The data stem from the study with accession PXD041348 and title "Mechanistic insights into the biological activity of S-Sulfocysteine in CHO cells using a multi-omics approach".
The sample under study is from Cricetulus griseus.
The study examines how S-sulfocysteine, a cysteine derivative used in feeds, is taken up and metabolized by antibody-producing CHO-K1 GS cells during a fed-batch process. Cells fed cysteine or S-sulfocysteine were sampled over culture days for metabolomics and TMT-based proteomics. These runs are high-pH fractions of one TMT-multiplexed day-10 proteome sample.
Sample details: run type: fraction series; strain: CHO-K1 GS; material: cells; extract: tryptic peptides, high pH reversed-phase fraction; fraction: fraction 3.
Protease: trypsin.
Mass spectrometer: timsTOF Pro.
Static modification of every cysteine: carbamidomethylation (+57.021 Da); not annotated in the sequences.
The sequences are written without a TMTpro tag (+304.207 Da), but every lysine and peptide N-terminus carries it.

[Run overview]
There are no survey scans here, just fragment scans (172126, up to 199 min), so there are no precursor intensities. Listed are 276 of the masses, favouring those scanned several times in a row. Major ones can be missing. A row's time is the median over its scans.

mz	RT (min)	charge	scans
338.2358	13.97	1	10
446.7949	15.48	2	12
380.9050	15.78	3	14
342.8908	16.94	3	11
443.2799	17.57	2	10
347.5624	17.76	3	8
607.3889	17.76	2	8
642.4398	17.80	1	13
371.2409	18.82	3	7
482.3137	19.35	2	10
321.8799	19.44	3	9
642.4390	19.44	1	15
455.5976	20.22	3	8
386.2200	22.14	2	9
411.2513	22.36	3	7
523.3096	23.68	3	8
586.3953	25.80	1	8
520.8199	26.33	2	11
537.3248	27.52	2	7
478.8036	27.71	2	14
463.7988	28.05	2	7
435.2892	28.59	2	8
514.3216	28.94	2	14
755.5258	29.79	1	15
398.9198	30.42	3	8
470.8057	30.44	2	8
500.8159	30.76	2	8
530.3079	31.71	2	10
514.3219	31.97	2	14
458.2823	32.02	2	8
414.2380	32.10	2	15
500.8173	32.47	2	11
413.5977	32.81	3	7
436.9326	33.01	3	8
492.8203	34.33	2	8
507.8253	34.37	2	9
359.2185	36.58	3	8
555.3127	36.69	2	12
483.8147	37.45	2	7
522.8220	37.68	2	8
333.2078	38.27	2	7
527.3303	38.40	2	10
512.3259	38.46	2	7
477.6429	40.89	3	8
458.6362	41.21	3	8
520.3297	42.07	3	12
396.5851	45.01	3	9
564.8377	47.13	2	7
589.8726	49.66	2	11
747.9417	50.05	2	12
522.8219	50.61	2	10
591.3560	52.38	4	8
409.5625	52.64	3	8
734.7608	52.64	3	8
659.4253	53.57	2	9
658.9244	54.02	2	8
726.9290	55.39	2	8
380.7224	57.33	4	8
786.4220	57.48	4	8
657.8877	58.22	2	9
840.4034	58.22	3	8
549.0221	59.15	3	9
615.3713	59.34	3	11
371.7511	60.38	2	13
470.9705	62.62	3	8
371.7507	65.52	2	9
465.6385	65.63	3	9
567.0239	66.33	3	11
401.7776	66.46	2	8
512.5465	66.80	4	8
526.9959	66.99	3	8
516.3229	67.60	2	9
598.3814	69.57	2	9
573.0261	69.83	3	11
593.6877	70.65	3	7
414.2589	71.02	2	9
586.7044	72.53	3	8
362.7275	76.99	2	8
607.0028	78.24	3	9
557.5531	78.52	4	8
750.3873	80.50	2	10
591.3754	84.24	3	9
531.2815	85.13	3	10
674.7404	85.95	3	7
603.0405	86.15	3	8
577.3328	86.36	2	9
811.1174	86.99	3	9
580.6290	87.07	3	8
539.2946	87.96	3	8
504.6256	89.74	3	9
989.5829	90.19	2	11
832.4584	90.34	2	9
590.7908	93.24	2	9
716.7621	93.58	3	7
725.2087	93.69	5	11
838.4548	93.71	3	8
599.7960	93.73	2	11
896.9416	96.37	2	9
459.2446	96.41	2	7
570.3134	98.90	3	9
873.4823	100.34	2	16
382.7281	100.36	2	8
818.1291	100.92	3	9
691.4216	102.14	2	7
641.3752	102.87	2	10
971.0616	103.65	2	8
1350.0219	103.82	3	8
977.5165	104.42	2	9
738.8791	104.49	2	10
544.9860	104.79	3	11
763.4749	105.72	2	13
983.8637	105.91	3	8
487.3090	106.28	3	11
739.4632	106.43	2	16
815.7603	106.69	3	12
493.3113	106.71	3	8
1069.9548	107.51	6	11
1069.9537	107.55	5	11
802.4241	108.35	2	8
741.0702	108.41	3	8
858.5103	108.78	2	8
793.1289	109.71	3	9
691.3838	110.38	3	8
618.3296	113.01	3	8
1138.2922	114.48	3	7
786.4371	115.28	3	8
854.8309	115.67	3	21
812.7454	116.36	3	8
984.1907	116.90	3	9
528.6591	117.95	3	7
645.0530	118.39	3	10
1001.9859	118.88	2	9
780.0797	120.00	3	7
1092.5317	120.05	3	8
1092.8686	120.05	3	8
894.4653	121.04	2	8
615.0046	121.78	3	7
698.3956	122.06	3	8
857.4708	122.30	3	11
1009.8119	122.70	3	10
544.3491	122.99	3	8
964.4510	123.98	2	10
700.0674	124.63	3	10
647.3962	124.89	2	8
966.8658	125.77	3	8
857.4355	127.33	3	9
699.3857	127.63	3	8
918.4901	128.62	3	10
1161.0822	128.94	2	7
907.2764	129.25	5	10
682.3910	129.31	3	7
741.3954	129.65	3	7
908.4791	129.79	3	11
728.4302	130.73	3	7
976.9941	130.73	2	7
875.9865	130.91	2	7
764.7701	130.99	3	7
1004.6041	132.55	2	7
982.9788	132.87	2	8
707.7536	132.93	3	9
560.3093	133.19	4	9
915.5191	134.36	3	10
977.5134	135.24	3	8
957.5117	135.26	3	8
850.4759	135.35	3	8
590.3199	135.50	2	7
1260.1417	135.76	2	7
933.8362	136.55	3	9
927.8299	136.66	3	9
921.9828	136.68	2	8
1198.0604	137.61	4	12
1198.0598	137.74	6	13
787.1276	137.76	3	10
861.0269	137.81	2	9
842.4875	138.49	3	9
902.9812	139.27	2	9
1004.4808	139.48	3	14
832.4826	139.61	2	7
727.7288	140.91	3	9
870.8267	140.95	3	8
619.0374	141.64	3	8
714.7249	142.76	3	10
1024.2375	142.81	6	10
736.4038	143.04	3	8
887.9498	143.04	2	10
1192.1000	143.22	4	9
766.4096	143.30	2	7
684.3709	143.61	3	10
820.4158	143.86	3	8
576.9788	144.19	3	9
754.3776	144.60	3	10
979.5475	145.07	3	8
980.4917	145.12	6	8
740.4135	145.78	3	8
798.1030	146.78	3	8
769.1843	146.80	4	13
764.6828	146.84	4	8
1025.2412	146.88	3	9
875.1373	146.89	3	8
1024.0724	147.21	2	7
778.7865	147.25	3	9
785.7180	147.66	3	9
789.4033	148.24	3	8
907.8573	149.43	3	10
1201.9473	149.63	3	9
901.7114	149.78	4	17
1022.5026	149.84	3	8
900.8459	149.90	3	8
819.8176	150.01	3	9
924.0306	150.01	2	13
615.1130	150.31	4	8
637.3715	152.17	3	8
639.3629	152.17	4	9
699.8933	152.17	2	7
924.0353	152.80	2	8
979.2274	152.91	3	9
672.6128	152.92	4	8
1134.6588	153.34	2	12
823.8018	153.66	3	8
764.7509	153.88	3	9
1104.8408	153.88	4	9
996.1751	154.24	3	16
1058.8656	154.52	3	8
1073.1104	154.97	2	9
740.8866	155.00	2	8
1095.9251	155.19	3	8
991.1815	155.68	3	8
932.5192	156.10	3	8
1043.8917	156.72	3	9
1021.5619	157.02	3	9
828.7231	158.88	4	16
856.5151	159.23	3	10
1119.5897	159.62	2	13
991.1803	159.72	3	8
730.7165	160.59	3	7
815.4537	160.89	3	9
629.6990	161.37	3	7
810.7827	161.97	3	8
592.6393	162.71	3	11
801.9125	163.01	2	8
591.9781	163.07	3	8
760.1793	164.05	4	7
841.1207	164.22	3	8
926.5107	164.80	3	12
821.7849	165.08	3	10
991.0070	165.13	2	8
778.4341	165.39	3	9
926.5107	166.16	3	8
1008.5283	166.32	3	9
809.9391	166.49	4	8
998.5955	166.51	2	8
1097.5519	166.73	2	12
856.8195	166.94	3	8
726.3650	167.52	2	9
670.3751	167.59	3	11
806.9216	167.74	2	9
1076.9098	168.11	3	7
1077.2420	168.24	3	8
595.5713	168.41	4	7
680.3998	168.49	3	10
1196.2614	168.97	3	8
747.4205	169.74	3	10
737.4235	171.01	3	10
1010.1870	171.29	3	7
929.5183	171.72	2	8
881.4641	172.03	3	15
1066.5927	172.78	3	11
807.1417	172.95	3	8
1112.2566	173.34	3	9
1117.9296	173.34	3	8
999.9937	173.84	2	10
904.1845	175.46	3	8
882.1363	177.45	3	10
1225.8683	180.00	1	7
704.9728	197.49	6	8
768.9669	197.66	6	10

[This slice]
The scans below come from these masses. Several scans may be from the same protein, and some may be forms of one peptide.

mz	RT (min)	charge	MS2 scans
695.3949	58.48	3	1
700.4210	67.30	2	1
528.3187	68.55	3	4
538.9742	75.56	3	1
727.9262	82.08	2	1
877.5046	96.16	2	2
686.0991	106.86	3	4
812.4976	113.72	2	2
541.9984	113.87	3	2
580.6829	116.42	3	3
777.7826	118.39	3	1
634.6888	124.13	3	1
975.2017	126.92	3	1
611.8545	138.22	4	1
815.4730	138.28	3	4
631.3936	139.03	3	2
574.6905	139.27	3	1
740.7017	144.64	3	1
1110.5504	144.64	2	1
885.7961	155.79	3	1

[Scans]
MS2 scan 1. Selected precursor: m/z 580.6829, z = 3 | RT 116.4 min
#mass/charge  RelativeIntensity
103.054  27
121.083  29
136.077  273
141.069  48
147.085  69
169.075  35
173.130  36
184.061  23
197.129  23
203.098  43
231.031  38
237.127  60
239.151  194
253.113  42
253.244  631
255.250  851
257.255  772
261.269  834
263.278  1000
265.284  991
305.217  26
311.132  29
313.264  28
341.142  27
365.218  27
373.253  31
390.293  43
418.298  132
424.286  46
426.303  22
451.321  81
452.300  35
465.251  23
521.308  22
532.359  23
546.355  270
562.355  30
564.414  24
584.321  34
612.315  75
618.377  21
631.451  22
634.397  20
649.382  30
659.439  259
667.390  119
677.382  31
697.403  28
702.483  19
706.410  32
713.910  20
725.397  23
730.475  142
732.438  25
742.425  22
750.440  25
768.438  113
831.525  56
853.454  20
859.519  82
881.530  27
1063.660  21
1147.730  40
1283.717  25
Annotation: 451.321 y1, 667.390 y3, 768.438 y4, 881.530 y5, 418.298 b1, 546.355 b2, 659.439 b3, 730.475 b4, 859.519 b5, 562.355 y2-H2O, 649.382 y3-H2O, 631.451 a3, 702.483 a4, 831.525 a5
Best match: IQLAEITSEK, high

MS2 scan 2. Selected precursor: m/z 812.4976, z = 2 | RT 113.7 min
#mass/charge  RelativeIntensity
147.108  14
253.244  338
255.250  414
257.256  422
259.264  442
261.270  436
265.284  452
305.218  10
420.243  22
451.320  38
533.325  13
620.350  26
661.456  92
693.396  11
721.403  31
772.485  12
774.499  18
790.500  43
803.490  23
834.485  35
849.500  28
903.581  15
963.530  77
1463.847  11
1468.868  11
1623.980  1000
Annotation: 451.320 y1, 661.456 y3, 790.500 y4, 903.581 y5, 420.243 b1, 533.325 b2, 620.350 b3, 721.403 b4, 834.485 b5, 963.530 b6, 772.485 y4-H2O, 803.490 parent-H2O²⁺, 1623.980 parent
Best match: DISTLEPLK, low; alternatively DLSTIEPLK, very low

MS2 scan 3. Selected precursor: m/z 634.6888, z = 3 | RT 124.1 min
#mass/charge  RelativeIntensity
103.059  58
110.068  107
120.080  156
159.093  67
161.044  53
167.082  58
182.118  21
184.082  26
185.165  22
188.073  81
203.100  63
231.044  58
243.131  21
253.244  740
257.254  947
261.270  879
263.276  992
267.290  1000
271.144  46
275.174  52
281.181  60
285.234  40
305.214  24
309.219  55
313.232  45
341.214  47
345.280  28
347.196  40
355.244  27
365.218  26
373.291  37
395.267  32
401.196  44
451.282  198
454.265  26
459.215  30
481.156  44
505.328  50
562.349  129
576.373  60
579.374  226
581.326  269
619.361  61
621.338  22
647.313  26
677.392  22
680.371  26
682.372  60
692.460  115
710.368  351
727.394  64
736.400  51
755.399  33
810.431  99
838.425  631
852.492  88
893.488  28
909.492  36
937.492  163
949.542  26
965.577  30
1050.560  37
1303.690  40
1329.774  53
Annotation: 579.374 y2, 692.460 y3, 852.492 y4, 965.577 y5, 581.326 b2, 710.368 b3, 838.425 b4, 937.492 b5, 562.349 y2-NH3, 682.372 a3, 810.431 a4, 909.492 a5, 120.080 immonium F, 305.214 intact tag
Best match: FEEQVLCLQK, high

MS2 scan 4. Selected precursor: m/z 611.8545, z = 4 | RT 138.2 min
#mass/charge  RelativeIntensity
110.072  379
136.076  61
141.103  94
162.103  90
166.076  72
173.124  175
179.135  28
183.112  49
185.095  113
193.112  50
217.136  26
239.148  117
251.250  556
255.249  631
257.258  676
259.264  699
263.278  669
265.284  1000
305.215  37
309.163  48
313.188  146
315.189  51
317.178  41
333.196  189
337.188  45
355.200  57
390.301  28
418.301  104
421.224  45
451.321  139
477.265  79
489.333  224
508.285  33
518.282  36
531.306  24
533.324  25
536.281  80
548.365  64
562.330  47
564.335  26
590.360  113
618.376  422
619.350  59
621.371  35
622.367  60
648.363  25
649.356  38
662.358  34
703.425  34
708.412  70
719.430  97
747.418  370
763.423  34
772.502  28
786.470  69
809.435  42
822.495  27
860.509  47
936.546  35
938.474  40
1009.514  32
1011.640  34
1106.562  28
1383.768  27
Annotation: 451.321 y1, 822.495 y5, 936.546 y6, 418.301 b1, 489.333 b2, 618.376 b3, 747.418 b4, 860.509 b5, 1383.768 y10-NH3, 390.301 a1, 719.430 a4, 536.281 internal PSLTH, 110.072 immonium H, 305.215 intact tag
Best match: LAEELPSLTHLNLSGNK, high

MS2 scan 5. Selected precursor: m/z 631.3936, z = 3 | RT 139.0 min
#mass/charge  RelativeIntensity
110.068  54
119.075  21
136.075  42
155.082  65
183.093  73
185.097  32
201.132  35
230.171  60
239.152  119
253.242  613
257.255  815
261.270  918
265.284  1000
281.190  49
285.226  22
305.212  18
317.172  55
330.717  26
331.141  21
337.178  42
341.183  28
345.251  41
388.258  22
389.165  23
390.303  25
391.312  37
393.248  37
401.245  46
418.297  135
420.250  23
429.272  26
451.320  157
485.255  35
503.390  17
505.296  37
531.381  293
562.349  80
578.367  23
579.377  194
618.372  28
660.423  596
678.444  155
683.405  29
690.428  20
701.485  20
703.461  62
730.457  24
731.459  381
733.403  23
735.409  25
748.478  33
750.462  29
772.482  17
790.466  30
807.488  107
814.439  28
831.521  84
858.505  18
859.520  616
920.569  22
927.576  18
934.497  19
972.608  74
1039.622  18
Annotation: 451.320 y1, 579.377 y2, 678.444 y3, 807.488 y4, 920.569 y5, 418.297 b1, 531.381 b2, 660.423 b3, 731.459 b4, 859.520 b5, 972.608 b6, 562.349 y2-NH3, 790.466 y4-NH3, 390.303 a1, 503.390 a2, 703.461 a4, 831.521 a5, 305.212 intact tag
Best match: LLEAQILEVQK, high

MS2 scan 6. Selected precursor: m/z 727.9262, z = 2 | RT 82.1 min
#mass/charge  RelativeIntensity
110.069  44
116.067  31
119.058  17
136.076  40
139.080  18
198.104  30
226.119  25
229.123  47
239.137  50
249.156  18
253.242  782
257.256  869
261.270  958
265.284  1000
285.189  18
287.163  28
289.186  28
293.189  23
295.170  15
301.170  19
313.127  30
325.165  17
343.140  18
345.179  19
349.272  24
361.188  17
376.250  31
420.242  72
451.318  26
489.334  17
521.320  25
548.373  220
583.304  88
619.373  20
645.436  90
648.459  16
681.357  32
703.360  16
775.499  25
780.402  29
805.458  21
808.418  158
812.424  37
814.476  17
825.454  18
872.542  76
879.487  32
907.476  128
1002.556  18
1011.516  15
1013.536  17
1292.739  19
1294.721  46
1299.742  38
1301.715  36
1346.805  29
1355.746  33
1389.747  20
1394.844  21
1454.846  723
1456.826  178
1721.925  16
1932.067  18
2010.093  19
Annotation: 451.318 y1, 548.373 y2, 775.499 y4, 872.542 y5, 420.242 b1, 583.304 b2, 808.418 b4, 907.476 b5, 879.487 a5, 1454.846 parent, 136.076 immonium Y
Best match: DYPQVPK, fairly high

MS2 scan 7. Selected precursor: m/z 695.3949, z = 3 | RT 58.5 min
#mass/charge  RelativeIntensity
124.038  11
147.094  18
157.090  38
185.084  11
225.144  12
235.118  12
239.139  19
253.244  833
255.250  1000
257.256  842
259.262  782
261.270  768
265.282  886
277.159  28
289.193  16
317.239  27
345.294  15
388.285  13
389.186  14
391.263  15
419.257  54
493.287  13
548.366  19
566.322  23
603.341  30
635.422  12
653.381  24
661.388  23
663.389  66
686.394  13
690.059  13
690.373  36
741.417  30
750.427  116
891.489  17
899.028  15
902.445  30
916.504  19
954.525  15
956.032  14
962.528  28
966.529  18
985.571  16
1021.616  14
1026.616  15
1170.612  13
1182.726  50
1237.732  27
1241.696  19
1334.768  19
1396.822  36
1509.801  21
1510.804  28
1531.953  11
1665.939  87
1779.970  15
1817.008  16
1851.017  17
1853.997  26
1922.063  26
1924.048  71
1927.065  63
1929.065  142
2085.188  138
Annotation: 653.381 y3, 750.427 y4, 1182.726 y5, 741.417 y8²⁺, 1665.939 y10, 419.257 b1, 603.341 b3, 690.373 b4, 902.445 b6, 1334.768 b7, 391.263 a1
Best match: NPSSPDKPSKD, fairly high

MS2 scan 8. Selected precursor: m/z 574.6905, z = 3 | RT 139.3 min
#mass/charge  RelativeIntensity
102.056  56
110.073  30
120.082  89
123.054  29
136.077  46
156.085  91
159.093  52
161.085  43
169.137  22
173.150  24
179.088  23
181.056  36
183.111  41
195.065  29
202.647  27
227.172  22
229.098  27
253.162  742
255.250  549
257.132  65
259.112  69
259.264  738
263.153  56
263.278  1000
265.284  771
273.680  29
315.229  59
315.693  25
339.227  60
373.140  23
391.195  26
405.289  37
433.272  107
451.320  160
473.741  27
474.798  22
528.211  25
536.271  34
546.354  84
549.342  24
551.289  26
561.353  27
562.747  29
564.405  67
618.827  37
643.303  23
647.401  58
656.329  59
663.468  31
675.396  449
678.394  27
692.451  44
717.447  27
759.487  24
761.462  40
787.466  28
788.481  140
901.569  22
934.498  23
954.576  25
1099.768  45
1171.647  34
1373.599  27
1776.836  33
Annotation: 451.320 y1, 564.405 y2, 692.451 y3, 433.272 b1, 546.354 b2, 675.396 b3, 788.481 b4, 901.569 b5, 647.401 a3, 102.056 immonium E
Best match: QLELLEQLK, fairly high

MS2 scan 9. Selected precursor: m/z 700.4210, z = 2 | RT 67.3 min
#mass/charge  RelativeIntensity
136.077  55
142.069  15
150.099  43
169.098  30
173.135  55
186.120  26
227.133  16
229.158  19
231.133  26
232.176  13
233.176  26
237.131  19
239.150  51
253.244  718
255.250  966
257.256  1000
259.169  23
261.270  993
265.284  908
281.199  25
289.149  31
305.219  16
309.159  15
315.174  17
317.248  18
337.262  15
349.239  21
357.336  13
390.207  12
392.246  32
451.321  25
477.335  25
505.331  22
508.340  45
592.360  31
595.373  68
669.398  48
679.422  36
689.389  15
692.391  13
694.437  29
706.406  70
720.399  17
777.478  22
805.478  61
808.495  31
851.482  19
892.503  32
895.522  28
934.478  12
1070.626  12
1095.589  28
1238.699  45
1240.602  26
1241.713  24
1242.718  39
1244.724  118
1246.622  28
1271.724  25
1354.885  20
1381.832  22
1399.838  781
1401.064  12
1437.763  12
Annotation: 451.321 y1, 508.340 y2, 595.373 y3, 694.437 y4, 808.495 y5, 895.522 y6, 392.246 b1, 505.331 b2, 592.360 b3, 706.406 b4, 805.478 b5, 892.503 b6, 689.389 b4-NH3, 477.335 a2, 777.478 a5, 1399.838 parent
Best match: SISNVSGK, fairly high

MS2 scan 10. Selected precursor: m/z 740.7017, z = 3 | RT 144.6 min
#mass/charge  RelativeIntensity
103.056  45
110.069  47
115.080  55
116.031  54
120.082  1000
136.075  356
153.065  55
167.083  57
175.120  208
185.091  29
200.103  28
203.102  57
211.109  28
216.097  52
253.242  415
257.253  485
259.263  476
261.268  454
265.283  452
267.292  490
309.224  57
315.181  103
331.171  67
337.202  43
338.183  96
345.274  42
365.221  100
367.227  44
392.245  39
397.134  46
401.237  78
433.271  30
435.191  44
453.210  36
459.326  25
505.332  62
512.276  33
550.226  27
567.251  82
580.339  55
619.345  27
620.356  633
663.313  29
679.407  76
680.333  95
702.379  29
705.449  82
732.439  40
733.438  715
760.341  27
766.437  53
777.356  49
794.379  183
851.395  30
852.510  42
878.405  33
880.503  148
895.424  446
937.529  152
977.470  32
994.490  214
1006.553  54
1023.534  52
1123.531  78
Annotation: 175.120 y1, 338.183 y2, 453.210 y3, 567.251 y4, 680.333 y5, 794.379 y6, 895.424 y7, 994.490 y8, 1123.531 y9, 392.245 b1, 505.332 b2, 620.356 b3, 733.438 b4, 880.503 b5, 937.529 b6, 435.191 y3-H2O, 550.226 y4-NH3, 663.313 y5-NH3, 777.356 y6-NH3, 878.405 y7-NH3, 977.470 y8-NH3, 705.449 a4, 852.510 a5, 216.097 internal TN, 120.082 immonium F, 136.075 immonium Y
Best match: SLDLFGCEVTNLNDYR, high

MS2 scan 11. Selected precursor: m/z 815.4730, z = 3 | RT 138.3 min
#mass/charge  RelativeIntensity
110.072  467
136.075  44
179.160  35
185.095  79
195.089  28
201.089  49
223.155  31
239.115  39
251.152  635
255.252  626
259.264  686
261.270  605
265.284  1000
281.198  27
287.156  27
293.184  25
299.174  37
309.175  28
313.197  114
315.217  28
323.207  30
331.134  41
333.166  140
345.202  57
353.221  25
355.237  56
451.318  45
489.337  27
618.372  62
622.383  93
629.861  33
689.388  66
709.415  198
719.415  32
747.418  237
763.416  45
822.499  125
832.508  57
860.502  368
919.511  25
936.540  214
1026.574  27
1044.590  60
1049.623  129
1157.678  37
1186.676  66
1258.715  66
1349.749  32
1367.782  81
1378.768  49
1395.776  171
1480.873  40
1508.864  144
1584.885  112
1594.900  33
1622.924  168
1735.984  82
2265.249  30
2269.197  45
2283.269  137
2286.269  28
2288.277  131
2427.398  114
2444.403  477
Same neutral mass as scan 4, at another charge and at about the same time. The peaks in common include scan 4's b2, b3, b4, b5, y1, y5 and y6.
Annotation: 451.318 y1, 622.383 y3, 709.415 y4, 822.499 y5, 936.540 y6, 1049.623 y7, 1186.676 y8, 1584.885 y12, 489.337 b2, 618.372 b3, 747.418 b4, 860.502 b5, 1044.590 b7, 1157.678 b8, 1258.715 b9, 1395.776 b10, 1508.864 b11, 1735.984 b13, 919.511 y6-NH3, 1026.574 b7-H2O, 689.388 b10-H2O²⁺, 832.508 a5, 1367.782 a10, 1480.873 a11, 2444.403 parent, 110.072 immonium H
Best match: LAEELPSLTHLNLSGNK, high

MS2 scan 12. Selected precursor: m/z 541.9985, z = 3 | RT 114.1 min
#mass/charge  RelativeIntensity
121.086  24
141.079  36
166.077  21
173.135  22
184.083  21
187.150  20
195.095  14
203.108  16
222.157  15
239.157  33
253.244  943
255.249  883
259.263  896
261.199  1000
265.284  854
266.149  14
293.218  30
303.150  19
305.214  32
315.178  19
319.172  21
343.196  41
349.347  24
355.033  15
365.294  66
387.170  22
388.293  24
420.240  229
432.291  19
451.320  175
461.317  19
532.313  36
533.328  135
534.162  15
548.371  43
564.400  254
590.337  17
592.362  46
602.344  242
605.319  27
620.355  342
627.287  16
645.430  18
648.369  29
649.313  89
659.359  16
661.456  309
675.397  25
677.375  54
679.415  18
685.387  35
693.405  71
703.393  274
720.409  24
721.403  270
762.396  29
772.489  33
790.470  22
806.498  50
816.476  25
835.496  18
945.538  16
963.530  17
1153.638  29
Annotation: 451.320 y1, 564.400 y2, 661.456 y3, 420.240 b1, 533.328 b2, 620.355 b3, 721.403 b4, 963.530 b6, 772.489 y4-H2O, 602.344 b3-H2O, 703.393 b4-H2O, 816.476 b5-H2O, 592.362 a3, 693.405 a4, 305.214 intact tag
Best match: DISTLEPLK, low; alternatively DLSTIEPLK, very low

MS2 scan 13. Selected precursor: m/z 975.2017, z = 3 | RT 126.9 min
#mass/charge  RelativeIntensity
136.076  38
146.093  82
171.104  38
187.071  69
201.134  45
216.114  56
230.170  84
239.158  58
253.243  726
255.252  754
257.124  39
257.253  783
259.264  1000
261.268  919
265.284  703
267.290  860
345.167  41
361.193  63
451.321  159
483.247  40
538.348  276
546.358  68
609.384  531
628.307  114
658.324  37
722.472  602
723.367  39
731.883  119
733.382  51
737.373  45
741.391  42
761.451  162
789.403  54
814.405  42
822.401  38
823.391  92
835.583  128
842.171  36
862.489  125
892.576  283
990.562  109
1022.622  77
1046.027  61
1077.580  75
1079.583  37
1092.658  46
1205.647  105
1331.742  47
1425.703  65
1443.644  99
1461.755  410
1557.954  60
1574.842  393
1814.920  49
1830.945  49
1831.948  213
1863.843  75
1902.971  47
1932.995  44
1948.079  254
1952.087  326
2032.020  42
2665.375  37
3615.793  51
Annotation: 451.321 y1, 538.348 y2, 609.384 y3, 722.472 y4, 892.576 y6, 1092.658 y8, 546.358 b2, 761.451 b4, 862.489 b5, 990.562 b6, 1077.580 b7, 1205.647 b8, 1461.755 b10, 1574.842 b11, 1831.948 b13, 1902.971 b14, 2032.020 b15, 1331.742 y10-H2O, 1814.920 b13-NH3
Best match: QLSQTQSQQQIQEAEGILASK, high

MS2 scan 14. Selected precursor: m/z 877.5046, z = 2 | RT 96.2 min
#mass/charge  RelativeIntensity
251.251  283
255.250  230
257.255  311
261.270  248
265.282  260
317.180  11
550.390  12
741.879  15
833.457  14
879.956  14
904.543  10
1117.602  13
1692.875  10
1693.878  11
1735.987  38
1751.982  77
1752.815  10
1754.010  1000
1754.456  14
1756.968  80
Annotation: 550.390 y2, 833.457 b4, 904.543 y6-NH3, 1754.010 parent
Best match: QWVDQSGVVK, low

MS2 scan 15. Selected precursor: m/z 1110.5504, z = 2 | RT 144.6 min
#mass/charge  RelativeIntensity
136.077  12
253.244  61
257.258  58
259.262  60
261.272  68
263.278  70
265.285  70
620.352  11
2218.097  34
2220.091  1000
Annotation: 620.352 b3, 2220.091 parent, 136.077 immonium Y
Best match: SLDLFGCEVTNLNDYR, low

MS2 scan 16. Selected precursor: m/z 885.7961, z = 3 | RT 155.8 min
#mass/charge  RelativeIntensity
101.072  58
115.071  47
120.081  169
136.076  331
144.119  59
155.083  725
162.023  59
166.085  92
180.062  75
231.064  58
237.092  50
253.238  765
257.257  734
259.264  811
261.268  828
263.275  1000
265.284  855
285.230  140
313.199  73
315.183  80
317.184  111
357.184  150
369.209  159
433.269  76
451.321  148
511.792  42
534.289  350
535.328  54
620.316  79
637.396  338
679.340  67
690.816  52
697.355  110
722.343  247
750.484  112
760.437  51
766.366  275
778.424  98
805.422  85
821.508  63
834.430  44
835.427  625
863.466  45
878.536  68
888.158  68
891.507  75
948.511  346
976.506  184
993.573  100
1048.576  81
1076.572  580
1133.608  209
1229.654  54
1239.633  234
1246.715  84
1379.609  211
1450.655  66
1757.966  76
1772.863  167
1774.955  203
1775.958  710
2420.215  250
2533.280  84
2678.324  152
Annotation: 451.321 y1, 637.396 y2, 750.484 y3, 878.536 y4, 993.573 y5, 760.437 y10²⁺, 679.340 b3, 766.366 b4, 976.506 b6, 1379.609 b9, 1450.655 b10, 1774.955 y12-H2O, 1775.958 y12-NH3, 948.511 a6, 101.072 immonium Q
Best match: NMESPLCNEALVDQLWK, high

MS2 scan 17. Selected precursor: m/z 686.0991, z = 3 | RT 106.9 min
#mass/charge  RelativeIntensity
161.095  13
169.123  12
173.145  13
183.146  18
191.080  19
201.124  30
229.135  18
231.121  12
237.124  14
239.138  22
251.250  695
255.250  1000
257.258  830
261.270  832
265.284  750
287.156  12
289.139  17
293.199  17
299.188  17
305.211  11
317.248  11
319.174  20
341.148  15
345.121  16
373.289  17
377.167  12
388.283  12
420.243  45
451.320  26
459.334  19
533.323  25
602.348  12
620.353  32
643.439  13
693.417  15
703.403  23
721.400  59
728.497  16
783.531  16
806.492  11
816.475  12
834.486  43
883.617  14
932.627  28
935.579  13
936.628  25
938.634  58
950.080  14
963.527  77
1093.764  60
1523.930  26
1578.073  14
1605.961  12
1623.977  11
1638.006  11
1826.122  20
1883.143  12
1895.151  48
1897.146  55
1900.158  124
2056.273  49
Annotation: 451.320 y1, 883.617 y2, 1093.764 y4, 420.243 b1, 533.323 b2, 620.353 b3, 721.400 b4, 834.486 b5, 963.527 b6, 1605.961 b9, 602.348 b3-H2O, 816.475 b5-H2O, 806.492 a5, 2056.273 parent, 305.211 intact tag
Best match: DISTLEPLKK, low; alternatively DLSTIEPLKK, very low

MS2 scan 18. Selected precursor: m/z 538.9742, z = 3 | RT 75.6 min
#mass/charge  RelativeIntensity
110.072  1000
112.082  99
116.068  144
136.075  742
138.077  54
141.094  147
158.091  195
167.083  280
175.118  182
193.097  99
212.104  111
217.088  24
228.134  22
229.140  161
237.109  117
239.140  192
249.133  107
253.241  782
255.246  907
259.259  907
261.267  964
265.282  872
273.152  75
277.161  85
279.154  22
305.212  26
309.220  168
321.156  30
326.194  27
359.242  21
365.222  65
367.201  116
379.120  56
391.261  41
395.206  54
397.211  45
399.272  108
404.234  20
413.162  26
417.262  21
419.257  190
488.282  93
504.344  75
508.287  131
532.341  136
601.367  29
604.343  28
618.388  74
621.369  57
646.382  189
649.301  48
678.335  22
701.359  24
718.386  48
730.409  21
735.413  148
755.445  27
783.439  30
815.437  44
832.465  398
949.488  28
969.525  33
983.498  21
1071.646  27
Annotation: 175.118 y1, 395.206 y3, 508.287 y4, 621.369 y5, 735.413 y6, 832.465 y7, 969.525 y8, 419.257 b1, 532.341 b2, 646.382 b3, 783.439 b4, 158.091 y1-NH3, 321.156 y2-NH3, 604.343 y5-NH3, 718.386 y6-NH3, 815.437 y7-NH3, 391.261 a1, 504.344 a2, 618.388 a3, 755.445 a4, 110.072 immonium H, 136.075 immonium Y, 305.212 intact tag
Best match: NLNHPNIIGYR, high

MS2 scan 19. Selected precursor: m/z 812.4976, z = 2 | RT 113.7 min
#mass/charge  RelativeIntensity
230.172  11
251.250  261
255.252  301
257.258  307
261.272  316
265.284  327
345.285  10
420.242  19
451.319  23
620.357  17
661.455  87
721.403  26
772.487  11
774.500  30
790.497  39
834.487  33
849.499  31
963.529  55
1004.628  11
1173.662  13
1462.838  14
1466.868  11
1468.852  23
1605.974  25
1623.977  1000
Annotation: 451.319 y1, 661.455 y3, 790.497 y4, 1004.628 y6, 420.242 b1, 620.357 b3, 721.403 b4, 834.487 b5, 963.529 b6, 1173.662 b8, 772.487 y4-H2O, 1623.977 parent
Best match: DISTLEPLK, low; alternatively DLSTIEPLK, very low

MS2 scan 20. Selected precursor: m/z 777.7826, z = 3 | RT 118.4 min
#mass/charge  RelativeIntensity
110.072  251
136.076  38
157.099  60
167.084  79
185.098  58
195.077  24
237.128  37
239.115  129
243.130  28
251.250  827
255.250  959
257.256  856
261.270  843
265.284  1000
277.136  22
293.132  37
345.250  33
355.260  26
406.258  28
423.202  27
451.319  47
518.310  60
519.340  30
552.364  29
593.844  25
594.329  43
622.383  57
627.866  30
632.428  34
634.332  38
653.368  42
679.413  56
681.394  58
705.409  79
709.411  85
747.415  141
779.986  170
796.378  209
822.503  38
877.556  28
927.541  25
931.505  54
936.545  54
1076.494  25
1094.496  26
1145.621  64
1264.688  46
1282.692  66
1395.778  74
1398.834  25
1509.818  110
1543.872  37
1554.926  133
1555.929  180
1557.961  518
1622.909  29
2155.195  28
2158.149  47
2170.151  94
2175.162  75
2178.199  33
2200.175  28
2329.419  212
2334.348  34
Against scan 4, the neutral mass is about 113.06 Da lighter. Recurring here: scan 4's y1, y5 and y6.
Annotation: 451.319 y1, 622.383 y3, 709.411 y4, 822.503 y5, 936.545 y6, 593.844 y8²⁺, 634.332 b3, 747.415 b4, 931.505 b6, 1145.621 b8, 1282.692 b9, 1395.778 b10, 1509.818 b11, 1622.909 b12, 1264.688 b9-H2O, 110.072 immonium H
Best match: AEELPSLTHLNLSGNK, fairly high

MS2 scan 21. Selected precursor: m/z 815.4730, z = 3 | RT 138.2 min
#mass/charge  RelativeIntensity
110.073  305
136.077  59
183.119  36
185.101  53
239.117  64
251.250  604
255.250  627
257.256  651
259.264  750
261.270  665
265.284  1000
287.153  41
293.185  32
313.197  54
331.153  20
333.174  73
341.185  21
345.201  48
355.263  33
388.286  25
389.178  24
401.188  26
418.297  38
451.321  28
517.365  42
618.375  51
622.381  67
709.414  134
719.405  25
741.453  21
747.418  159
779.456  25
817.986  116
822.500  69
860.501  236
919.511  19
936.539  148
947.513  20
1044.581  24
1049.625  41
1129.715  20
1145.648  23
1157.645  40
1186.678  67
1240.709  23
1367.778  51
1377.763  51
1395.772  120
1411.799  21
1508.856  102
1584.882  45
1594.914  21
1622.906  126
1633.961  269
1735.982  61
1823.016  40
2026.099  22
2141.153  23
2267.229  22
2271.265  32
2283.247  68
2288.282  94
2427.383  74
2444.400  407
The same precursor as scan 11 and at about the same time. The peaks in common include scan 11's y1, y3, y4, y5, y6, y7, y8 and y12.
Annotation: 451.321 y1, 622.381 y3, 709.414 y4, 822.500 y5, 936.539 y6, 1049.625 y7, 1186.678 y8, 1584.882 y12, 418.297 b1, 618.375 b3, 747.418 b4, 860.501 b5, 1044.581 b7, 1395.772 b10, 1508.856 b11, 1622.906 b12, 1735.982 b13, 1823.016 b14, 919.511 y6-NH3, 1240.709 b9-H2O, 1377.763 b10-H2O, 1367.778 a10, 1594.914 a12, 2444.400 parent, 110.073 immonium H
Best match: LAEELPSLTHLNLSGNK, high

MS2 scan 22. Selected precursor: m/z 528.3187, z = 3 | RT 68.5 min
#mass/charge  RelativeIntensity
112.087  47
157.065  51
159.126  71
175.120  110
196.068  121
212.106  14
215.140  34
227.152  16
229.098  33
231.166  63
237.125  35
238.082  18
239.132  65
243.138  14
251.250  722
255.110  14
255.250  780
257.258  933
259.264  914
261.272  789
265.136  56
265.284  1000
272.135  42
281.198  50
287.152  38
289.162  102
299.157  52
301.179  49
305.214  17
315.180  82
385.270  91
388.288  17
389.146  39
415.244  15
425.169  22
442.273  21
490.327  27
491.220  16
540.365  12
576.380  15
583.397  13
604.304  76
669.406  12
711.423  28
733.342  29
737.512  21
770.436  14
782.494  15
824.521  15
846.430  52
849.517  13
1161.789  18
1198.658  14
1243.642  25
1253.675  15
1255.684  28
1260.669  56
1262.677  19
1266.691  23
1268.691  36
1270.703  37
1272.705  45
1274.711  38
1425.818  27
Annotation: 175.120 y1, 289.162 y2, 491.220 y4, 604.304 y5, 733.342 y6, 846.430 y7, 737.512 b1, 490.327 b3²⁺, 272.135 y2-NH3, 112.087 immonium R-NH3, 305.214 intact tag
Best match: KLELSDNR, fairly high

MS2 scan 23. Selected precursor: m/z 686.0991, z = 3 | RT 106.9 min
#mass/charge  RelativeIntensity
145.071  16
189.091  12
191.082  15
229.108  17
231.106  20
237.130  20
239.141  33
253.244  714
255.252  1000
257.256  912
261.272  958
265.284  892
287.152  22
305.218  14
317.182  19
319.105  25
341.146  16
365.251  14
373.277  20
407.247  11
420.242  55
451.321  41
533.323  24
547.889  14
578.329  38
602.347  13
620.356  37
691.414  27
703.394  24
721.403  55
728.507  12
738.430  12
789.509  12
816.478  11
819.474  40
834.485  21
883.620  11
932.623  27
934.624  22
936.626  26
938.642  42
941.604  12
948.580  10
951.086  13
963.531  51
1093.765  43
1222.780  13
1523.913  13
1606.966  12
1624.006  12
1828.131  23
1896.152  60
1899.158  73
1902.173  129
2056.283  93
Annotation: 451.321 y1, 883.620 y2, 1093.765 y4, 1222.780 y5, 420.242 b1, 533.323 b2, 620.356 b3, 721.403 b4, 834.485 b5, 963.531 b6, 602.347 b3-H2O, 703.394 b4-H2O, 816.478 b5-H2O, 2056.283 parent
Best match: DISTLEPLKK, low; alternatively DLSTIEPLKK, very low

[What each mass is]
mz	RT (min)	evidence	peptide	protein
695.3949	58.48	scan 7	NPSSPDKPSKD	Protein O-glucosyltransferase 1 (A0A061I158)
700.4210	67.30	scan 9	SISNVSGK	Transcription initiation factor TFIID subunit 2 (A0A9J7JYI6)
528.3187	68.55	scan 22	KLELSDNR	Anp32b
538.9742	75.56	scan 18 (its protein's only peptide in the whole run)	NLNHPNIIGYR	Pbk (rests on one peptide)
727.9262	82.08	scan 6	DYPQVPK	Protein O-glucosyltransferase 1 (A0A061I158)
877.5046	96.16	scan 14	QWVDQSGVVK (uncertain)	Transcription initiation factor TFIID subunit 2 (A0A9J7JYI6), if the peptide is right
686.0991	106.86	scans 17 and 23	DISTLEPLKK (I or L uncertain)	Anp32b
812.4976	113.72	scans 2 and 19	DISTLEPLK (I or L uncertain)	Anp32b
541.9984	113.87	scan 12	DISTLEPLK (I or L uncertain)	Anp32b
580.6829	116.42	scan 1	IQLAEITSEK	Gcc2
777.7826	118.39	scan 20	AEELPSLTHLNLSGNK	Anp32b
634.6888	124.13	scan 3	FEEQVLCLQK	Gcc2
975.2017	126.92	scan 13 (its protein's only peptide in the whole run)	QLSQTQSQQQIQEAEGILASK	Tcf7l1 (rests on one peptide)
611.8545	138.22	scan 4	LAEELPSLTHLNLSGNK	Anp32b
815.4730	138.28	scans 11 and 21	LAEELPSLTHLNLSGNK	Anp32b
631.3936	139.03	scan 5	LLEAQILEVQK	Gcc2
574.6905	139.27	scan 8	QLELLEQLK	Gcc2
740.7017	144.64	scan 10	SLDLFGCEVTNLNDYR	Anp32b
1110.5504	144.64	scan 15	SLDLFGCEVTNLNDYR (uncertain)	Anp32b, if the peptide is right
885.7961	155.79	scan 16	NMESPLCNEALVDQLWK	Transcription initiation factor TFIID subunit 2 (A0A9J7JYI6)

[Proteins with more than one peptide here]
- Scans 1, 3, 5 and 8: 4 peptides of GRIP and coiled-coil domain-containing protein 2 (Gcc2, A0A8C2MZJ5). These scans cover residues 170-178, 201-210, 1084-1094 and 1265-1274 of its 1689 residues.
- Scans 2, 4, 10, 11, 12, 17, 19, 20, 21, 22 and 23: 6 peptides of Acidic leucine-rich nuclear phosphoprotein 32 family member (Anp32b, A0A8C2LFU1). These scans cover residues 68-75, 83-99, 102-111 and 117-132 of its 272 residues. Scan 15 may belong here too.
- Scans 6 and 7: 2 peptides of Protein O-glucosyltransferase 1 (H671_4g13180, A0A061I158). These scans cover residues 9-15 and 435-445 of its 445 residues.
- Scans 9 and 16: 2 peptides of Transcription initiation factor TFIID subunit 2 (LOC113830752, A0A9J7JYI6). These scans cover residues 510-517 and 943-959 of its 1202 residues. Scan 14 may belong here too.